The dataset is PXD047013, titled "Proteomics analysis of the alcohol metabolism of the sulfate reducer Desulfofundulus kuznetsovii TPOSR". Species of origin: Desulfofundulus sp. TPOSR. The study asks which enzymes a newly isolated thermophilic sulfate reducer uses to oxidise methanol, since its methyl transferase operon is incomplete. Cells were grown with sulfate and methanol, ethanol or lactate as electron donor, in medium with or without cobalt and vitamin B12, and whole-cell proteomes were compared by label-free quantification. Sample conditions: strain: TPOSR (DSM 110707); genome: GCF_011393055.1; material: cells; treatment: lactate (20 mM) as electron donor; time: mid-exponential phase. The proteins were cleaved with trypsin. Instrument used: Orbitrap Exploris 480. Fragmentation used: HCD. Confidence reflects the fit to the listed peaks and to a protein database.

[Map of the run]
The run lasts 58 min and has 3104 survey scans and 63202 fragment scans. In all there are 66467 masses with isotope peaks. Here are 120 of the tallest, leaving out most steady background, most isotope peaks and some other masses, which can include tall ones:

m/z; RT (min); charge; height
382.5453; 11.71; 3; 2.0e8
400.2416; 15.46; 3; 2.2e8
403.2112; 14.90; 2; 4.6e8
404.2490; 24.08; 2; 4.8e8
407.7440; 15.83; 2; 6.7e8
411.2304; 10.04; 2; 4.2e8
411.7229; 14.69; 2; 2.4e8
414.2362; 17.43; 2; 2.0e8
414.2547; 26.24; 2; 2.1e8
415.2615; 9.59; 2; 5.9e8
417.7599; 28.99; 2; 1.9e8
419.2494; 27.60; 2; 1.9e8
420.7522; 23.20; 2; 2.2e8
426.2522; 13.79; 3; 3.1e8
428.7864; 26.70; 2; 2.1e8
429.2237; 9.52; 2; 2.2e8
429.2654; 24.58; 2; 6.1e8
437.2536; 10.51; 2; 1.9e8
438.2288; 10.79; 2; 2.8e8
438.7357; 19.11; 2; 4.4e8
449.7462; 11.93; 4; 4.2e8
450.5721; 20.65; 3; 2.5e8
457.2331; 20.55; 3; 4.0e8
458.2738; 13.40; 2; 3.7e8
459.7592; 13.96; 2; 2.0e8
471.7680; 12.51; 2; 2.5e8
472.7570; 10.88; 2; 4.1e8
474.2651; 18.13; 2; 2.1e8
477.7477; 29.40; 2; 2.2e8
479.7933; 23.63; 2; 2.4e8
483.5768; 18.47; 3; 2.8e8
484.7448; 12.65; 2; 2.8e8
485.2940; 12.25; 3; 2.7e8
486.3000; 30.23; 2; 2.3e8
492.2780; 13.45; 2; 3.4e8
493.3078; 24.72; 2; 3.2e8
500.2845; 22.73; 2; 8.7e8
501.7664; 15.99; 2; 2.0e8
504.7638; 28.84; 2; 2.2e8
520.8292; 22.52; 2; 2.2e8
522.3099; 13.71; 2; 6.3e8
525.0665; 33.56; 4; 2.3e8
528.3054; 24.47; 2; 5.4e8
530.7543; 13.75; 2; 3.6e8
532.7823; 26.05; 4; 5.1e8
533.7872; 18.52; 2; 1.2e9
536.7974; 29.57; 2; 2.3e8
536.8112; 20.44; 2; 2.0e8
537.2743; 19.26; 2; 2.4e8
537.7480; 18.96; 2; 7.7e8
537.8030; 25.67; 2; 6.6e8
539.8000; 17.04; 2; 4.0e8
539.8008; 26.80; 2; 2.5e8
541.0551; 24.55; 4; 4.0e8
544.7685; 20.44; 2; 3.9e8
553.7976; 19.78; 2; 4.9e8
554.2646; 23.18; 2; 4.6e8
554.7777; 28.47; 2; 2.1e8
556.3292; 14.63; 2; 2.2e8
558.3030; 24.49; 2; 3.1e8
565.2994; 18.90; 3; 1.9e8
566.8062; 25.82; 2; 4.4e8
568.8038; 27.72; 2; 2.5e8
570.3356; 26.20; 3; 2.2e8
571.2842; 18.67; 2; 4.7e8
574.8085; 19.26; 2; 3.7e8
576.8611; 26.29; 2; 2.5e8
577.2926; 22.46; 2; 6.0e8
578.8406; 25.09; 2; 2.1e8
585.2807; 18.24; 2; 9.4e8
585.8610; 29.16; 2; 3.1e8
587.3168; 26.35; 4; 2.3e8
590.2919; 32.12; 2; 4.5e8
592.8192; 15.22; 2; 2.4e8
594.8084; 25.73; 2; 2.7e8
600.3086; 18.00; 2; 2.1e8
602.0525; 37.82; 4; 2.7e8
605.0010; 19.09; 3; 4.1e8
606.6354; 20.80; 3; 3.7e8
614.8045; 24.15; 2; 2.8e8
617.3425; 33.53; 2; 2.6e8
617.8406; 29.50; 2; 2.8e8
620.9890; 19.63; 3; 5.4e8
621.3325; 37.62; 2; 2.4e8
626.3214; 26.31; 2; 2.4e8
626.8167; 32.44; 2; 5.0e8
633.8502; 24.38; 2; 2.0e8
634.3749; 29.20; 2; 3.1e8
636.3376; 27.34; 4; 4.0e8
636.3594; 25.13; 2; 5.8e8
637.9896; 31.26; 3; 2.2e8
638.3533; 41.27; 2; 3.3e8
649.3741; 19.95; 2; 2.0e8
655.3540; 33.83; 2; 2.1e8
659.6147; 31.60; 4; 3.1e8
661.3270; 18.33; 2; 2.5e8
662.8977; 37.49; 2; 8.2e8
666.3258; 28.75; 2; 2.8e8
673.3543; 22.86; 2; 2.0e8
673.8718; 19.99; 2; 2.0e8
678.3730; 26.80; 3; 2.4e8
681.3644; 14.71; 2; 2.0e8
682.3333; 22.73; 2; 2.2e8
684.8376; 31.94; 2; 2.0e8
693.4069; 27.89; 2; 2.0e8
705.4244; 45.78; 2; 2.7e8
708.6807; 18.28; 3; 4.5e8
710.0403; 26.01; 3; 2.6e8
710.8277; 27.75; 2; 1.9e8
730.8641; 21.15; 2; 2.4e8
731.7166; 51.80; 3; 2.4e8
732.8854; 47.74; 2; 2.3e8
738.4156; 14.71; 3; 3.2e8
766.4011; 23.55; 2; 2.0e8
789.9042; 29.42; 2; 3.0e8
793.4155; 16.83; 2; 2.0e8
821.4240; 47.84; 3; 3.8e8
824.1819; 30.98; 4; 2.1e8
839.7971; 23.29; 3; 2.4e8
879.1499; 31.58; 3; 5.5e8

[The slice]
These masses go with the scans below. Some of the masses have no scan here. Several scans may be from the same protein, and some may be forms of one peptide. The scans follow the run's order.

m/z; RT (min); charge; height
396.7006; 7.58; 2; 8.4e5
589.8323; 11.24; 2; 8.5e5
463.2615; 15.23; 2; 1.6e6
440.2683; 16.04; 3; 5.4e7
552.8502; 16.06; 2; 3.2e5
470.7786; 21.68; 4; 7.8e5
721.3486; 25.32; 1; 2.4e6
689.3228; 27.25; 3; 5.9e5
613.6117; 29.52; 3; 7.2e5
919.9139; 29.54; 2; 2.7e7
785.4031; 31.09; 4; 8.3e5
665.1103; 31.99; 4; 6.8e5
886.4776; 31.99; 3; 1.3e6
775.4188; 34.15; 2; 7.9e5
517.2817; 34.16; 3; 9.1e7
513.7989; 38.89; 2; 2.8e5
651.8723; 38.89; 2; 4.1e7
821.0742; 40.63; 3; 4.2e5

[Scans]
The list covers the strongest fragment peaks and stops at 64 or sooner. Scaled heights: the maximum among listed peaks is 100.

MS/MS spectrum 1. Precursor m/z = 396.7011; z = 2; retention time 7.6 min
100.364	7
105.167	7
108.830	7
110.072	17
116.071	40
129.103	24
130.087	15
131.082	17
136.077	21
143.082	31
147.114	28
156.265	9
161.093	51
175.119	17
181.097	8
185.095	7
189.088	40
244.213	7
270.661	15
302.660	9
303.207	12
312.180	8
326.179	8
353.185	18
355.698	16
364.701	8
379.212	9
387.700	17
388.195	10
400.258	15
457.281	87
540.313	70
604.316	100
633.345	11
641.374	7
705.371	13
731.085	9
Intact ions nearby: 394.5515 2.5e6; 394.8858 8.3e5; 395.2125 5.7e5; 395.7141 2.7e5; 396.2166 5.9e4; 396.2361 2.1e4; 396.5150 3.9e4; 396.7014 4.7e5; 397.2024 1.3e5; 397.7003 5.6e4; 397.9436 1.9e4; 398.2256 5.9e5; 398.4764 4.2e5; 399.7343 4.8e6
Interpreted peaks: 147.114 (y1) | 303.207 (y3) | 400.258 (y4) | 457.281 (y5) | 604.316 (y6) | 302.660 (y6^2+) | 705.371 (y7) | 353.185 (y7^2+) | 189.088 (b2) | 129.103 (y1-H2O) | 130.087 (y1-NH3) | 270.661 (y6-CH4SO^2+) | 161.093 (a2) | 364.701 (parent-CH4SO^2+) | 387.700 (parent-H2O^2+) | 388.195 (parent-NH3^2+)
Best hit: STM(+15.99)GPGVK
Probability: 99%

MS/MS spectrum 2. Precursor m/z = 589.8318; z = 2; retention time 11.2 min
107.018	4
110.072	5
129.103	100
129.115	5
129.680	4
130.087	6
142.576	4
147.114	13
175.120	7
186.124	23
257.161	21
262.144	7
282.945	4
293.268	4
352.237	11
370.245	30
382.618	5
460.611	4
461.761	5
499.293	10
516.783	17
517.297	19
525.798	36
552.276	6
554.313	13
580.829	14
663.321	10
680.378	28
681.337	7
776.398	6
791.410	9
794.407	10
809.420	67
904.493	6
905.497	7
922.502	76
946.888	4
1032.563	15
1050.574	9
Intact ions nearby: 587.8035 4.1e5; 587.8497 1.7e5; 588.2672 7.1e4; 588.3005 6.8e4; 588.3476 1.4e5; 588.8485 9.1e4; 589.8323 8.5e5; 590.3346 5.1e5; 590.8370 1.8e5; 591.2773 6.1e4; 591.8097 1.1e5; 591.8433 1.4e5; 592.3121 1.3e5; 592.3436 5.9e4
Interpreted peaks: 147.114 (y1) | 262.144 (y2) | 680.378 (y5) | 809.420 (y6) | 922.502 (y7) | 461.761 (y7^2+) | 1050.574 (y8) | 525.798 (y8^2+) | 554.313 (y9^2+) | 257.161 (b3) | 370.245 (b4) | 499.293 (b5) | 1032.563 (b9) | 516.783 (b9^2+) | 129.103 (y1-H2O) | 130.087 (y1-NH3) | 791.410 (y6-H2O) | 904.493 (y7-H2O) | 517.297 (y8-NH3^2+) | 352.237 (b4-H2O) | 580.829 (parent-H2O^2+) | 186.124 (internal-GK) | 129.115 (imm R) | 905.497 (y7-H2O isotope)
Best hit: AGKIEYRVDK
Probability: 99%

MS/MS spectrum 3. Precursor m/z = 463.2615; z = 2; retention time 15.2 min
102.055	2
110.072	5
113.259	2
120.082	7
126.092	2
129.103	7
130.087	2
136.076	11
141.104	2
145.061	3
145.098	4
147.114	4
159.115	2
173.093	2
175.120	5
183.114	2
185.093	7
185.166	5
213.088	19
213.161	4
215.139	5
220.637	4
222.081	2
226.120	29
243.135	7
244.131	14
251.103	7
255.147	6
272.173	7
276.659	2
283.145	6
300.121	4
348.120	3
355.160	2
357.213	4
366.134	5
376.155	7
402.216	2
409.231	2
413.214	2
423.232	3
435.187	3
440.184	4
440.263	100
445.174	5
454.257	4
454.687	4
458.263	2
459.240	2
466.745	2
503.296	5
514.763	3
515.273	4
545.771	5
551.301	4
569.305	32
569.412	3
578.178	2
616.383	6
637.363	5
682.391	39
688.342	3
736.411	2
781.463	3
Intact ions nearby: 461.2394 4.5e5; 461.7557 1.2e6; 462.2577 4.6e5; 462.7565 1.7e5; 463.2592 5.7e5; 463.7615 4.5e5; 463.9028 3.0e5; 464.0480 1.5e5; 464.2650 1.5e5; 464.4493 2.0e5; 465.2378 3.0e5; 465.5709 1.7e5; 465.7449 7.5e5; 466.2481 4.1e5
Interpreted peaks: 175.120 (y1) | 272.173 (y2) | 440.263 (y4) | 220.637 (y4^2+) | 569.305 (y5) | 682.391 (y6) | 781.463 (y7) | 145.061 (b2) | 244.131 (b3) | 357.213 (b4) | 255.147 (y2-NH3) | 423.232 (y4-NH3) | 551.301 (y5-H2O) | 226.120 (b3-H2O) | 454.257 (parent-H2O^2+) | 185.166 (internal-VL-CO) | 213.161 (internal-VL) | 215.139 (internal-LE-CO) | 243.135 (internal-LE) | 102.055 (imm E)
Best hit: GSVLEPAPR
Probability: 99%

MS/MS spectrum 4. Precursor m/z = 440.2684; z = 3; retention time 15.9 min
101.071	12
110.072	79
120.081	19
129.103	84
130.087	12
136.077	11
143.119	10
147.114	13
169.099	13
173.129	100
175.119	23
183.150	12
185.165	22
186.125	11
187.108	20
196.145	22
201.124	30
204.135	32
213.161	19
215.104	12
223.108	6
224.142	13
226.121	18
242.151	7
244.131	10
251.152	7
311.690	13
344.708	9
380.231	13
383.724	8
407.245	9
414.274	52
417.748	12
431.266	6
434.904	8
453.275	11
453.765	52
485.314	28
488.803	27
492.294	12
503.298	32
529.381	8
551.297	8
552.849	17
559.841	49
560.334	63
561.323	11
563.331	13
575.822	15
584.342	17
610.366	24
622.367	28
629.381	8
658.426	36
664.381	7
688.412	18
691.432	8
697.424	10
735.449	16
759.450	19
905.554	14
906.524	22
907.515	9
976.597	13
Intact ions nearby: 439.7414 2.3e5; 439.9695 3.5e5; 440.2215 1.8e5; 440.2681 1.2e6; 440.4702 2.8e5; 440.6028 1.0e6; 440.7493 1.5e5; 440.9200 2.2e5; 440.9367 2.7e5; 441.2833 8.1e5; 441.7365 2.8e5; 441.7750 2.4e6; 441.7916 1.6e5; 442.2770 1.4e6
Interpreted peaks: 147.114 (y1) | 204.135 (y2) | 414.274 (y4) | 485.314 (y5) | 622.367 (y6) | 311.690 (y6^2+) | 735.449 (y7) | 905.554 (y9) | 453.275 (y9^2+) | 976.597 (y10) | 488.803 (y10^2+) | 552.849 (y11^2+) | 610.366 (y12^2+) | 407.245 (y12^3+) | 215.104 (b2) | 584.342 (b6) | 697.424 (b7) | 417.748 (b8^2+) | 129.103 (y1-H2O) | 130.087 (y1-NH3) | 186.125 (y2-H2O) | 187.108 (a2) | 242.151 (internal-AGI) | 110.072 (imm H)
Best hit: VDKAGIIHAPIGK
Probability: 99%

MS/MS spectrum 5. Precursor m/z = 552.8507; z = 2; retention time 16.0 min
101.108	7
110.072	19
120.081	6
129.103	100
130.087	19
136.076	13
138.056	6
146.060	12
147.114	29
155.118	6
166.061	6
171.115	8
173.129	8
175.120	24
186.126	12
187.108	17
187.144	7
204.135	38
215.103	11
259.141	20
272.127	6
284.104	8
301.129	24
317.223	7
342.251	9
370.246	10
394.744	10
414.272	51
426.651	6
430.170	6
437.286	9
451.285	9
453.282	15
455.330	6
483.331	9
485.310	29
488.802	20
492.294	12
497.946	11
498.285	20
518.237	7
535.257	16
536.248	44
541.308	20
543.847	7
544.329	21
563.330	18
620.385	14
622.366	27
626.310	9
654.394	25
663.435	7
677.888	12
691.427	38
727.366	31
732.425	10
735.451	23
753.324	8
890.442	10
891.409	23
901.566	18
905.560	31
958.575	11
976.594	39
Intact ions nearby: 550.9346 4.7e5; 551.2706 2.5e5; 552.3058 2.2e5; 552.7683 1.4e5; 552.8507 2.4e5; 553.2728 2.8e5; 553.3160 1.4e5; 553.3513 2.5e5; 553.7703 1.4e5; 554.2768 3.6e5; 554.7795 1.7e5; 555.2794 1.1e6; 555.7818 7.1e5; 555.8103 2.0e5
Against scan 4, the neutral mass is about 214.10 Da lighter. The two peak together, so the shorter may have broken off the longer in the ion source. Shared peaks include scan 4's y4, y5, y6, y7, y9, y9^2+, y10 and y10^2+. Moved by the same mass: that scan's b6 to 370.246 (b4 here), b7 to 483.331 (b5 here).
Interpreted peaks: 147.114 (y1) | 204.135 (y2) | 317.223 (y3) | 414.272 (y4) | 485.310 (y5) | 622.366 (y6) | 735.451 (y7) | 905.560 (y9) | 453.282 (y9^2+) | 976.594 (y10) | 488.802 (y10^2+) | 370.246 (b4) | 483.331 (b5) | 620.385 (b6) | 691.427 (b7) | 394.744 (b8^2+) | 901.566 (b9) | 451.285 (b9^2+) | 958.575 (b10) | 129.103 (y1-H2O) | 130.087 (y1-NH3) | 186.126 (y2-H2O) | 187.108 (y2-NH3) | 101.108 (a1) | 342.251 (a4) | 663.435 (a7) | 543.847 (parent-H2O^2+) | 544.329 (parent-NH3^2+) | 171.115 (internal-GI) | 110.072 (imm H)
Best hit: KAGIIHAPIGK
Probability: 99%

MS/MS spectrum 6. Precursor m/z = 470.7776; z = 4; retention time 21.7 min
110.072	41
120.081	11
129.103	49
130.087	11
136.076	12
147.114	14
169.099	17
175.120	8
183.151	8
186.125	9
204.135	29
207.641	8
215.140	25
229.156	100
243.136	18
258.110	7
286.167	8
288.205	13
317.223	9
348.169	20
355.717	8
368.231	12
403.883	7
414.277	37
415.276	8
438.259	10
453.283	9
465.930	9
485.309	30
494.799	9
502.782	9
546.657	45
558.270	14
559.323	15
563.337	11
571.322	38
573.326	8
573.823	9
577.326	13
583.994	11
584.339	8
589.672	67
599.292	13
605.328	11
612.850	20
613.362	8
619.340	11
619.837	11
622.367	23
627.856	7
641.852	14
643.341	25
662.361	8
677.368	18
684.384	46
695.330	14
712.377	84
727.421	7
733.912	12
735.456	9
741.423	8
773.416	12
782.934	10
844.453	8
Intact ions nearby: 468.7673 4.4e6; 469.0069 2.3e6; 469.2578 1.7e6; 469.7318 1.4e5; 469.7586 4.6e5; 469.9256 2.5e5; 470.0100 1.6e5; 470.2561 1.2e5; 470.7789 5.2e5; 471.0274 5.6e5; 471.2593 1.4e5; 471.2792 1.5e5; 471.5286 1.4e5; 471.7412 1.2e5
Against scan 4, this peptide measures about 561.30 Da heavier. The peaks in common include scan 4's y1, y2, y4, y5, y6, y7 and y9^2+.
Interpreted peaks: 147.114 (y1) | 204.135 (y2) | 317.223 (y3) | 414.277 (y4) | 207.641 (y4^2+) | 485.309 (y5) | 622.367 (y6) | 735.456 (y7) | 368.231 (y7^2+) | 453.283 (y9^2+) | 546.657 (y15^3+) | 589.672 (y16^3+) | 243.136 (b2) | 573.326 (b10^2+) | 465.930 (b12^3+) | 733.912 (b13^2+) | 129.103 (y1-H2O) | 130.087 (y1-NH3) | 186.125 (y2-H2O) | 215.140 (a2) | 110.072 (imm H) | 136.076 (imm Y) | 573.823 (b10^2+ isotope)
Best hit: IEYRVDKAGIIHAPIGK
Probability: 99%

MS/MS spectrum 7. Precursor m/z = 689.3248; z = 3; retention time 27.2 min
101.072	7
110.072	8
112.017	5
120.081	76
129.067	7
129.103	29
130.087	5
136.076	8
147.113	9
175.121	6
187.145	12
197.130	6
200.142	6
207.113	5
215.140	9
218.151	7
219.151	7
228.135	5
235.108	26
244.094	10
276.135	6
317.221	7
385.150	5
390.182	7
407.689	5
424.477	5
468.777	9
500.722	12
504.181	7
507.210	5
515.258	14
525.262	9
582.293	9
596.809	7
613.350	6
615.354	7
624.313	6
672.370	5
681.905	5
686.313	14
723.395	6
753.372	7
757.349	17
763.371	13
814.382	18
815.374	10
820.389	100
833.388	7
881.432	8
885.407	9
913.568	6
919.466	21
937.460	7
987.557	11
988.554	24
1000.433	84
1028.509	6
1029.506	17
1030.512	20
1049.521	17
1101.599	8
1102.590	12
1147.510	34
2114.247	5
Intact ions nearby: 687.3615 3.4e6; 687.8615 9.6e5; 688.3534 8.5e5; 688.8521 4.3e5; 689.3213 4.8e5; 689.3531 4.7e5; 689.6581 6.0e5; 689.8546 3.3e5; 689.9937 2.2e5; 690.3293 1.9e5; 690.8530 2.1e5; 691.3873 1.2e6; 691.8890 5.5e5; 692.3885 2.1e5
Interpreted peaks: 147.113 (y1) | 218.151 (y2) | 317.221 (y3) | 763.371 (y7) | 820.389 (y8) | 919.466 (y9) | 686.313 (b6) | 757.349 (b7) | 814.382 (b8) | 407.689 (b8^2+) | 885.407 (b9) | 1000.433 (b10) | 500.722 (b10^2+) | 1147.510 (b11) | 129.103 (y1-H2O) | 130.087 (y1-NH3) | 200.142 (y2-H2O) | 525.262 (y10-NH3^2+) | 101.072 (internal-AG-CO) | 129.067 (internal-AG) | 228.135 (internal-VGA) | 244.094 (internal-GAD) | 120.081 (imm F)
Best hit: AREAEEAGADFVGAEDMVAK
Probability: 99%

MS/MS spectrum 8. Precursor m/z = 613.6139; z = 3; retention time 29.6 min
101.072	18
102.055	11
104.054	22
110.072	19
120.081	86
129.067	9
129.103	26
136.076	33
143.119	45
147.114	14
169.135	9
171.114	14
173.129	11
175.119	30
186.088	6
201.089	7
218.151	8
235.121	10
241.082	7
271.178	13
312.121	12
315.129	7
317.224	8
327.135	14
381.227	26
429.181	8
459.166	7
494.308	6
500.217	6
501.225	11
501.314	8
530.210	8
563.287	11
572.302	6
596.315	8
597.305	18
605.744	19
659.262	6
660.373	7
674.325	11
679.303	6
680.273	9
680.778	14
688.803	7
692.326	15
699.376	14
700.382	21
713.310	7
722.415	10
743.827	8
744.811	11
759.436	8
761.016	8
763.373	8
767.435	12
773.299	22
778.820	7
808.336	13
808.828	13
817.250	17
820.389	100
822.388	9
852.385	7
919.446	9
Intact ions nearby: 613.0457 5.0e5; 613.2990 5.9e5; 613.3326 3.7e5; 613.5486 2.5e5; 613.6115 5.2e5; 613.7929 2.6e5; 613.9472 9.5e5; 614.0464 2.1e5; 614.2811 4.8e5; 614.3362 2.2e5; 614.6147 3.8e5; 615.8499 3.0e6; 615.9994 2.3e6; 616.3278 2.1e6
Compared with scan 7, this peptide measures about 227.13 Da lighter. Recurring here: scan 7's y1, y2, y3, y7, y8 and y9. Shifted by that mass: that scan's b7 to 530.210 (b5 here), b10 to 773.299 (b8 here).
Interpreted peaks: 147.114 (y1) | 218.151 (y2) | 317.224 (y3) | 563.287 (y5) | 692.326 (y6) | 763.373 (y7) | 820.389 (y8) | 919.446 (y9) | 201.089 (b2) | 459.166 (b4) | 530.210 (b5) | 773.299 (b8) | 129.103 (y1-H2O) | 674.325 (y6-H2O) | 312.121 (b3-H2O) | 102.055 (a1) | 315.129 (internal-AGAD) | 104.054 (imm M) | 120.081 (imm F)
Best hit: EAEEAGADFVGAEDMVAK
Probability: 99%

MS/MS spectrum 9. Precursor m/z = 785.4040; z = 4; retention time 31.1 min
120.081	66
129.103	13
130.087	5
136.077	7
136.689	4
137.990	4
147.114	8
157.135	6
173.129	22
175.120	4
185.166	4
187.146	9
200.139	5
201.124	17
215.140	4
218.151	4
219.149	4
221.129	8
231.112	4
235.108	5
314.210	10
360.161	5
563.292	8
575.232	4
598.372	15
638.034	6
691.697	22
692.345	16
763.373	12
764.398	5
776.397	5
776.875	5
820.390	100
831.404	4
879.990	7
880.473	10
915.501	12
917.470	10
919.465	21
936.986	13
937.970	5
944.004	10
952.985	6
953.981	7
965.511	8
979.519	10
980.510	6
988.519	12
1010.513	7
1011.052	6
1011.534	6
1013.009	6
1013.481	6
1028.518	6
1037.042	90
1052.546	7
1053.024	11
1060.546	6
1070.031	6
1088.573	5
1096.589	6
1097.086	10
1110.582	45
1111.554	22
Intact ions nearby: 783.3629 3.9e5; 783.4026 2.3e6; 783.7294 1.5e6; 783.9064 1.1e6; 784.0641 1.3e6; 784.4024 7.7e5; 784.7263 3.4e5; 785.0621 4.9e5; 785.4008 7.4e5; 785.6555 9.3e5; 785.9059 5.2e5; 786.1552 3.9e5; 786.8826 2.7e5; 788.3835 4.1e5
Relative to scan 7, this peptide measures about 1072.63 Da heavier. Shared peaks include that scan's y1, y2, y7, y8 and y9. Shifted by that mass, divided by the ion's charge: that scan's b8^2+ to 944.004 (b18^2+ here), b10^2+ to 1037.042 (b20^2+ here).
Interpreted peaks: 147.114 (y1) | 218.151 (y2) | 563.292 (y5) | 692.345 (y6) | 763.373 (y7) | 820.390 (y8) | 919.465 (y9) | 201.124 (b2) | 314.210 (b3) | 879.990 (b16^2+) | 915.501 (b17^2+) | 944.004 (b18^2+) | 979.519 (b19^2+) | 1037.042 (b20^2+) | 691.697 (b20^3+) | 1110.582 (b21^2+) | 129.103 (y1-H2O) | 130.087 (y1-NH3) | 200.139 (y2-H2O) | 1028.518 (b20-NH3^2+) | 173.129 (a2) | 120.081 (imm F)
Best hit: TVLVFAKGEKAREAEEAGADFVGAEDMVAK
Probability: 90%

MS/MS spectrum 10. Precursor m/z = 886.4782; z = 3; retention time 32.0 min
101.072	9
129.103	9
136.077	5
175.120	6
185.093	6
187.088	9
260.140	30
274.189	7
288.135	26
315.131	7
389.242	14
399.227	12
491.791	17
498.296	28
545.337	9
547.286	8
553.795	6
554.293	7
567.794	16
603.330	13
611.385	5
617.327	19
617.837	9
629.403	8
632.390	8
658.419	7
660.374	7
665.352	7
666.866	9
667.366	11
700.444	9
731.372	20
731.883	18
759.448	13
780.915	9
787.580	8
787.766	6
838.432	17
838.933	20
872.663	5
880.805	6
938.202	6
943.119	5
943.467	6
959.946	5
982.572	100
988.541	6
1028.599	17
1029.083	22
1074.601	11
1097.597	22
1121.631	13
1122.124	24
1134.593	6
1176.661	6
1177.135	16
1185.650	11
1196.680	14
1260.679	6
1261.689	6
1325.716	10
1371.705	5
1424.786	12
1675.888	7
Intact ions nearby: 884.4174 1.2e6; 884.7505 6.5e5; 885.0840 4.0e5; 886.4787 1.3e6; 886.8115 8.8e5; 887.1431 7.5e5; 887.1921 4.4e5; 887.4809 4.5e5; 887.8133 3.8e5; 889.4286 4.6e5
Interpreted peaks: 175.120 (y1) | 274.189 (y2) | 629.403 (y5) | 700.444 (y6) | 982.572 (y9) | 491.791 (y9^2+) | 1097.597 (y10) | 1196.680 (y11) | 1325.716 (y12) | 1424.786 (y13) | 1028.599 (y19^2+) | 1121.631 (y21^2+) | 1185.650 (y22^2+) | 288.135 (b2) | 1134.593 (b10) | 567.794 (b10^2+) | 617.327 (b11^2+) | 666.866 (b12^2+) | 731.372 (b13^2+) | 780.915 (b14^2+) | 838.432 (b15^2+) | 611.385 (y5-H2O) | 1176.661 (y22-H2O^2+) | 1177.135 (y22-NH3^2+) | 260.140 (a2) | 880.805 (parent-NH3^3+) | 315.131 (internal-QGE) | 632.390 (internal-PLKGHV) | 101.072 (imm Q) | 667.366 (b12^2+ isotope) | 838.933 (b15^2+ isotope) | 1122.124 (y21^2+ isotope)
Best hit: TWQGEPLKGHVVEVDPGQALLEVR
Probability: 99%

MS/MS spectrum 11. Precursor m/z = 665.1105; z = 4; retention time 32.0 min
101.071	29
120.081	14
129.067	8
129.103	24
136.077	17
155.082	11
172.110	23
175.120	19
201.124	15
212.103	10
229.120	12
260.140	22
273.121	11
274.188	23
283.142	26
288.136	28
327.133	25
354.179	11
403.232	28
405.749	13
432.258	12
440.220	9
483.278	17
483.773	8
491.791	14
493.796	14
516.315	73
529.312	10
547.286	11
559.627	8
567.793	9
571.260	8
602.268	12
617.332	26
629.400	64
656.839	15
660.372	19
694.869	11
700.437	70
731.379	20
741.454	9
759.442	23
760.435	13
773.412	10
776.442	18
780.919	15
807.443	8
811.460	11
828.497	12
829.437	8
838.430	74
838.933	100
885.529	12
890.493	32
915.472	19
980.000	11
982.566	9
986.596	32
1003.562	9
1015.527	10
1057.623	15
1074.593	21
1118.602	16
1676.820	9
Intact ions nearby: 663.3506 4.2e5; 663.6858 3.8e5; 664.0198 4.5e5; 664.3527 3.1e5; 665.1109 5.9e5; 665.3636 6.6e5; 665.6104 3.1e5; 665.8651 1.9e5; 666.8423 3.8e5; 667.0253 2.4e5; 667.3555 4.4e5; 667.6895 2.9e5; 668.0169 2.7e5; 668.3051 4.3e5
The same neutral mass as scan 10, in a different charge state and at about the same time. The peaks in common include that scan's b14^2+, b15^2+, y1, y2, y5, y6, y9 and y9^2+.
Interpreted peaks: 175.120 (y1) | 274.188 (y2) | 403.232 (y3) | 516.315 (y4) | 629.400 (y5) | 700.437 (y6) | 828.497 (y7) | 885.529 (y8) | 982.566 (y9) | 491.791 (y9^2+) | 288.136 (b2) | 602.268 (b5) | 567.793 (b10^2+) | 617.332 (b11^2+) | 731.379 (b13^2+) | 780.919 (b14^2+) | 838.430 (b15^2+) | 915.472 (b17^2+) | 811.460 (y7-NH3) | 405.749 (y7-H2O^2+) | 483.278 (y9-NH3^2+) | 829.437 (b15-H2O^2+) | 260.140 (a2) | 155.082 (internal-PG) | 201.124 (internal-VE-CO) | 229.120 (internal-VE) | 283.142 (internal-PGQ) | 354.179 (internal-PGQA) | 101.071 (imm Q) | 838.933 (b15^2+ isotope)
Best hit: TWQGEPLKGHVVEVDPGQALLEVR
Probability: 99%

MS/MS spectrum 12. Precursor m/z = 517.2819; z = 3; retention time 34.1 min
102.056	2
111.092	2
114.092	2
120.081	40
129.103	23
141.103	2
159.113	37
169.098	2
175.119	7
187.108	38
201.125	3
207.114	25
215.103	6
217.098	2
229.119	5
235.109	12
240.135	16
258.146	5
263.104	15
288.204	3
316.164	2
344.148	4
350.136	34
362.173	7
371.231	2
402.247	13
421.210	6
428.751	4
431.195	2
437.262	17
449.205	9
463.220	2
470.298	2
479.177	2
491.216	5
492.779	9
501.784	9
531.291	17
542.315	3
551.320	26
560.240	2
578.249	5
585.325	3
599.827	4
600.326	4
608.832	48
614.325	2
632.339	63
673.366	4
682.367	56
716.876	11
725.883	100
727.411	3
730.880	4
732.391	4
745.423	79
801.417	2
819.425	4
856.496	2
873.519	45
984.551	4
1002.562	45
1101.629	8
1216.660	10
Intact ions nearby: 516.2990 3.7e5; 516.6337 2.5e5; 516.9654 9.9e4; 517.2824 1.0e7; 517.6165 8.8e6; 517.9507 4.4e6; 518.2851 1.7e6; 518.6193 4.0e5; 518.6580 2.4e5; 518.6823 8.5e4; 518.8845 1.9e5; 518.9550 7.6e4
Interpreted peaks: 175.119 (y1) | 288.204 (y2) | 402.247 (y3) | 531.291 (y4) | 1101.629 (y9) | 551.320 (y9^2+) | 1216.660 (y10) | 608.832 (y10^2+) | 682.367 (y11^2+) | 725.883 (y12^2+) | 187.108 (b2) | 449.205 (b4) | 578.249 (b5) | 542.315 (y9-H2O^2+) | 599.827 (y10-H2O^2+) | 673.366 (y11-H2O^2+) | 716.876 (y12-H2O^2+) | 169.098 (b2-H2O) | 316.164 (b3-H2O) | 431.195 (b4-H2O) | 560.240 (b5-H2O) | 159.113 (a2) | 421.210 (a4) | 201.125 (internal-VE-CO) | 207.114 (internal-SF-CO) | 217.098 (internal-SF-H2O) | 229.119 (internal-VE) | 235.109 (internal-SF) | 263.104 (internal-FD) | 350.136 (internal-SFD) | 470.298 (internal-KLVE) | 479.177 (internal-SFDT(+27.99)) | 102.056 (imm E) | 120.081 (imm F) | 600.326 (y10-H2O^2+ isotope)
Best hit: VSFDT(+27.99)TKLVENLR
Probability: 85%
Not ruled out: VSFDTT(+27.99)KLVENLR (5%)

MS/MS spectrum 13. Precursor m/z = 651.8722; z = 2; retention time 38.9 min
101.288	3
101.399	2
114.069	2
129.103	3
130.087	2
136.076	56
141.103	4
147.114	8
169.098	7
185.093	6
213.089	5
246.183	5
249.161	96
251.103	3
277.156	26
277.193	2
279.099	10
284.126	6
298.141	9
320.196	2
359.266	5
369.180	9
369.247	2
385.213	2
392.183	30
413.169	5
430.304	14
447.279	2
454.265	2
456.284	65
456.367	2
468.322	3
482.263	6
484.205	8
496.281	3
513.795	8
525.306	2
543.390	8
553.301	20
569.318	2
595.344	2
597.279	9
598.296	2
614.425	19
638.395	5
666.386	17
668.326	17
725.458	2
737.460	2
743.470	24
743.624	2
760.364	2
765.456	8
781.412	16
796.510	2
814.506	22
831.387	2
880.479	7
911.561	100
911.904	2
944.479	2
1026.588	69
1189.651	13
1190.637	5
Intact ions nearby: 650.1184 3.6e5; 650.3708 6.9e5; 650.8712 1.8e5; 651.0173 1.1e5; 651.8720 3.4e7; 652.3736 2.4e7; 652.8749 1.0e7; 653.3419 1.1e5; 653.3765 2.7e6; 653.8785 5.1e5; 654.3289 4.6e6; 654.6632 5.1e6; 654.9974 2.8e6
Interpreted peaks: 147.114 (y1) | 246.183 (y2) | 359.266 (y3) | 430.304 (y4) | 543.390 (y5) | 614.425 (y6) | 743.470 (y7) | 814.506 (y8) | 911.561 (y9) | 456.284 (y9^2+) | 1026.588 (y10) | 513.795 (y10^2+) | 1189.651 (y11) | 277.156 (b2) | 392.183 (b3) | 944.479 (b9) | 129.103 (y1-H2O) | 130.087 (y1-NH3) | 725.458 (y7-H2O) | 447.279 (y9-H2O^2+) | 249.161 (a2) | 141.103 (internal-PA-CO) | 169.098 (internal-PA) | 185.093 (internal-DP-CO) | 213.089 (internal-DP) | 251.103 (internal-YD-CO) | 279.099 (internal-YD) | 284.126 (internal-DPA) | 298.141 (internal-PAE) | 369.180 (internal-PAEA) | 385.213 (internal-AEAL) | 413.169 (internal-DPAE) | 482.263 (internal-PAEAL) | 553.301 (internal-PAEALA) | 136.076 (imm Y)
Best hit: LYDPAEALALVK
Probability: 99%

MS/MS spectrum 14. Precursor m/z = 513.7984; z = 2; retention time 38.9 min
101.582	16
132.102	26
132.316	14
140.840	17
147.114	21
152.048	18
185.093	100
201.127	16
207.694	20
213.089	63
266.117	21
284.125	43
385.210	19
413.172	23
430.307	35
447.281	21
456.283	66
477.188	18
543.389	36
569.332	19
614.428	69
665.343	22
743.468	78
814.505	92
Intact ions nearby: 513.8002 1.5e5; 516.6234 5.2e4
Relative to scan 13, the neutral mass is about 276.15 Da lighter. The two peak together, so the shorter may have broken off the longer in the ion source. Shared peaks include scan 13's y1, y4, y5, y6, y7, y8 and y9^2+.
Interpreted peaks: 147.114 (y1) | 430.307 (y4) | 543.389 (y5) | 614.428 (y6) | 743.468 (y7) | 814.505 (y8) | 456.283 (y9^2+) | 213.089 (b2) | 284.125 (b3) | 413.172 (b4) | 447.281 (y9-H2O^2+) | 266.117 (b3-H2O) | 185.093 (a2) | 385.210 (internal-AEAL)
Best hit: DPAEALALVK
Probability: 99%

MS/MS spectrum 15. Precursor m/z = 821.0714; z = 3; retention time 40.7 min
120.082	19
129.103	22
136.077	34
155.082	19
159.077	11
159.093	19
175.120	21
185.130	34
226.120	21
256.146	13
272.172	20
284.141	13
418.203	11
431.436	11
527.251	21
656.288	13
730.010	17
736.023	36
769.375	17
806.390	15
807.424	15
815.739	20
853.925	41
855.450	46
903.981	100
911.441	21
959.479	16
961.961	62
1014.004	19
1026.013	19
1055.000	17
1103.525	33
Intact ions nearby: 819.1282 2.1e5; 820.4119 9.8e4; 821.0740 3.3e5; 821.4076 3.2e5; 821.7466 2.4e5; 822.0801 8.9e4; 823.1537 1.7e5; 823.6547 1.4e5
Interpreted peaks: none made
Best hit: unknown

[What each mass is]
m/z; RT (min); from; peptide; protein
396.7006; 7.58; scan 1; STM(+15.99)GPGVK; rplA
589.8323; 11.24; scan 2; AGKIEYRVDK; rplA
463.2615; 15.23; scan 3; GSVLEPAPR; Copper amine oxidase N-terminal domain-containing protein (A0A1M6I0Y8)
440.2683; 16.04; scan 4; VDKAGIIHAPIGK; rplA
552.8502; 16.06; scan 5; KAGIIHAPIGK; rplA
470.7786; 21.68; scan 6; IEYRVDKAGIIHAPIGK; rplA
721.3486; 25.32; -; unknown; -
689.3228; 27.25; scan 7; AREAEEAGADFVGAEDMVAK; rplA
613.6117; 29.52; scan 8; EAEEAGADFVGAEDMVAK; rplA
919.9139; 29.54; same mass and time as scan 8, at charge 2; EAEEAGADFVGAEDMVAK; rplA
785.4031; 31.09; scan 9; TVLVFAKGEKAREAEEAGADFVGAEDMVAK; rplA
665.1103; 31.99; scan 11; TWQGEPLKGHVVEVDPGQALLEVR; Copper amine oxidase N-terminal domain-containing protein (A0A1M6I0Y8)
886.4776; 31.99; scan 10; TWQGEPLKGHVVEVDPGQALLEVR; Copper amine oxidase N-terminal domain-containing protein (A0A1M6I0Y8)
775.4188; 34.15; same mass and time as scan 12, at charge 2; VSFDT(+27.99)TKLVENLR (site uncertain); a variant or close relative of rplA
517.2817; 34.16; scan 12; VSFDT(+27.99)TKLVENLR (site uncertain); a variant or close relative of rplA
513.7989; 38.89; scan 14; DPAEALALVK; rplA
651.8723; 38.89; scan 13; LYDPAEALALVK; rplA
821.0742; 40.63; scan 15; unknown; -

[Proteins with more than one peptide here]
- Scans 1, 2, 4, 5, 6, 7, 8, 9, 12, 13 and 14: 11 peptides of Large ribosomal subunit protein uL1 (rplA, A0A1M6LZI2, Desulfofundulus thermosubterraneus) or of its close relatives.
- Scans 3, 10 and 11: 2 peptides of Copper amine oxidase N-terminal domain-containing protein (SAMN02745219_02176, A0A1M6I0Y8, Desulfofundulus thermosubterraneus). These scans cover residues 79-102 and 313-321 of its 520 residues.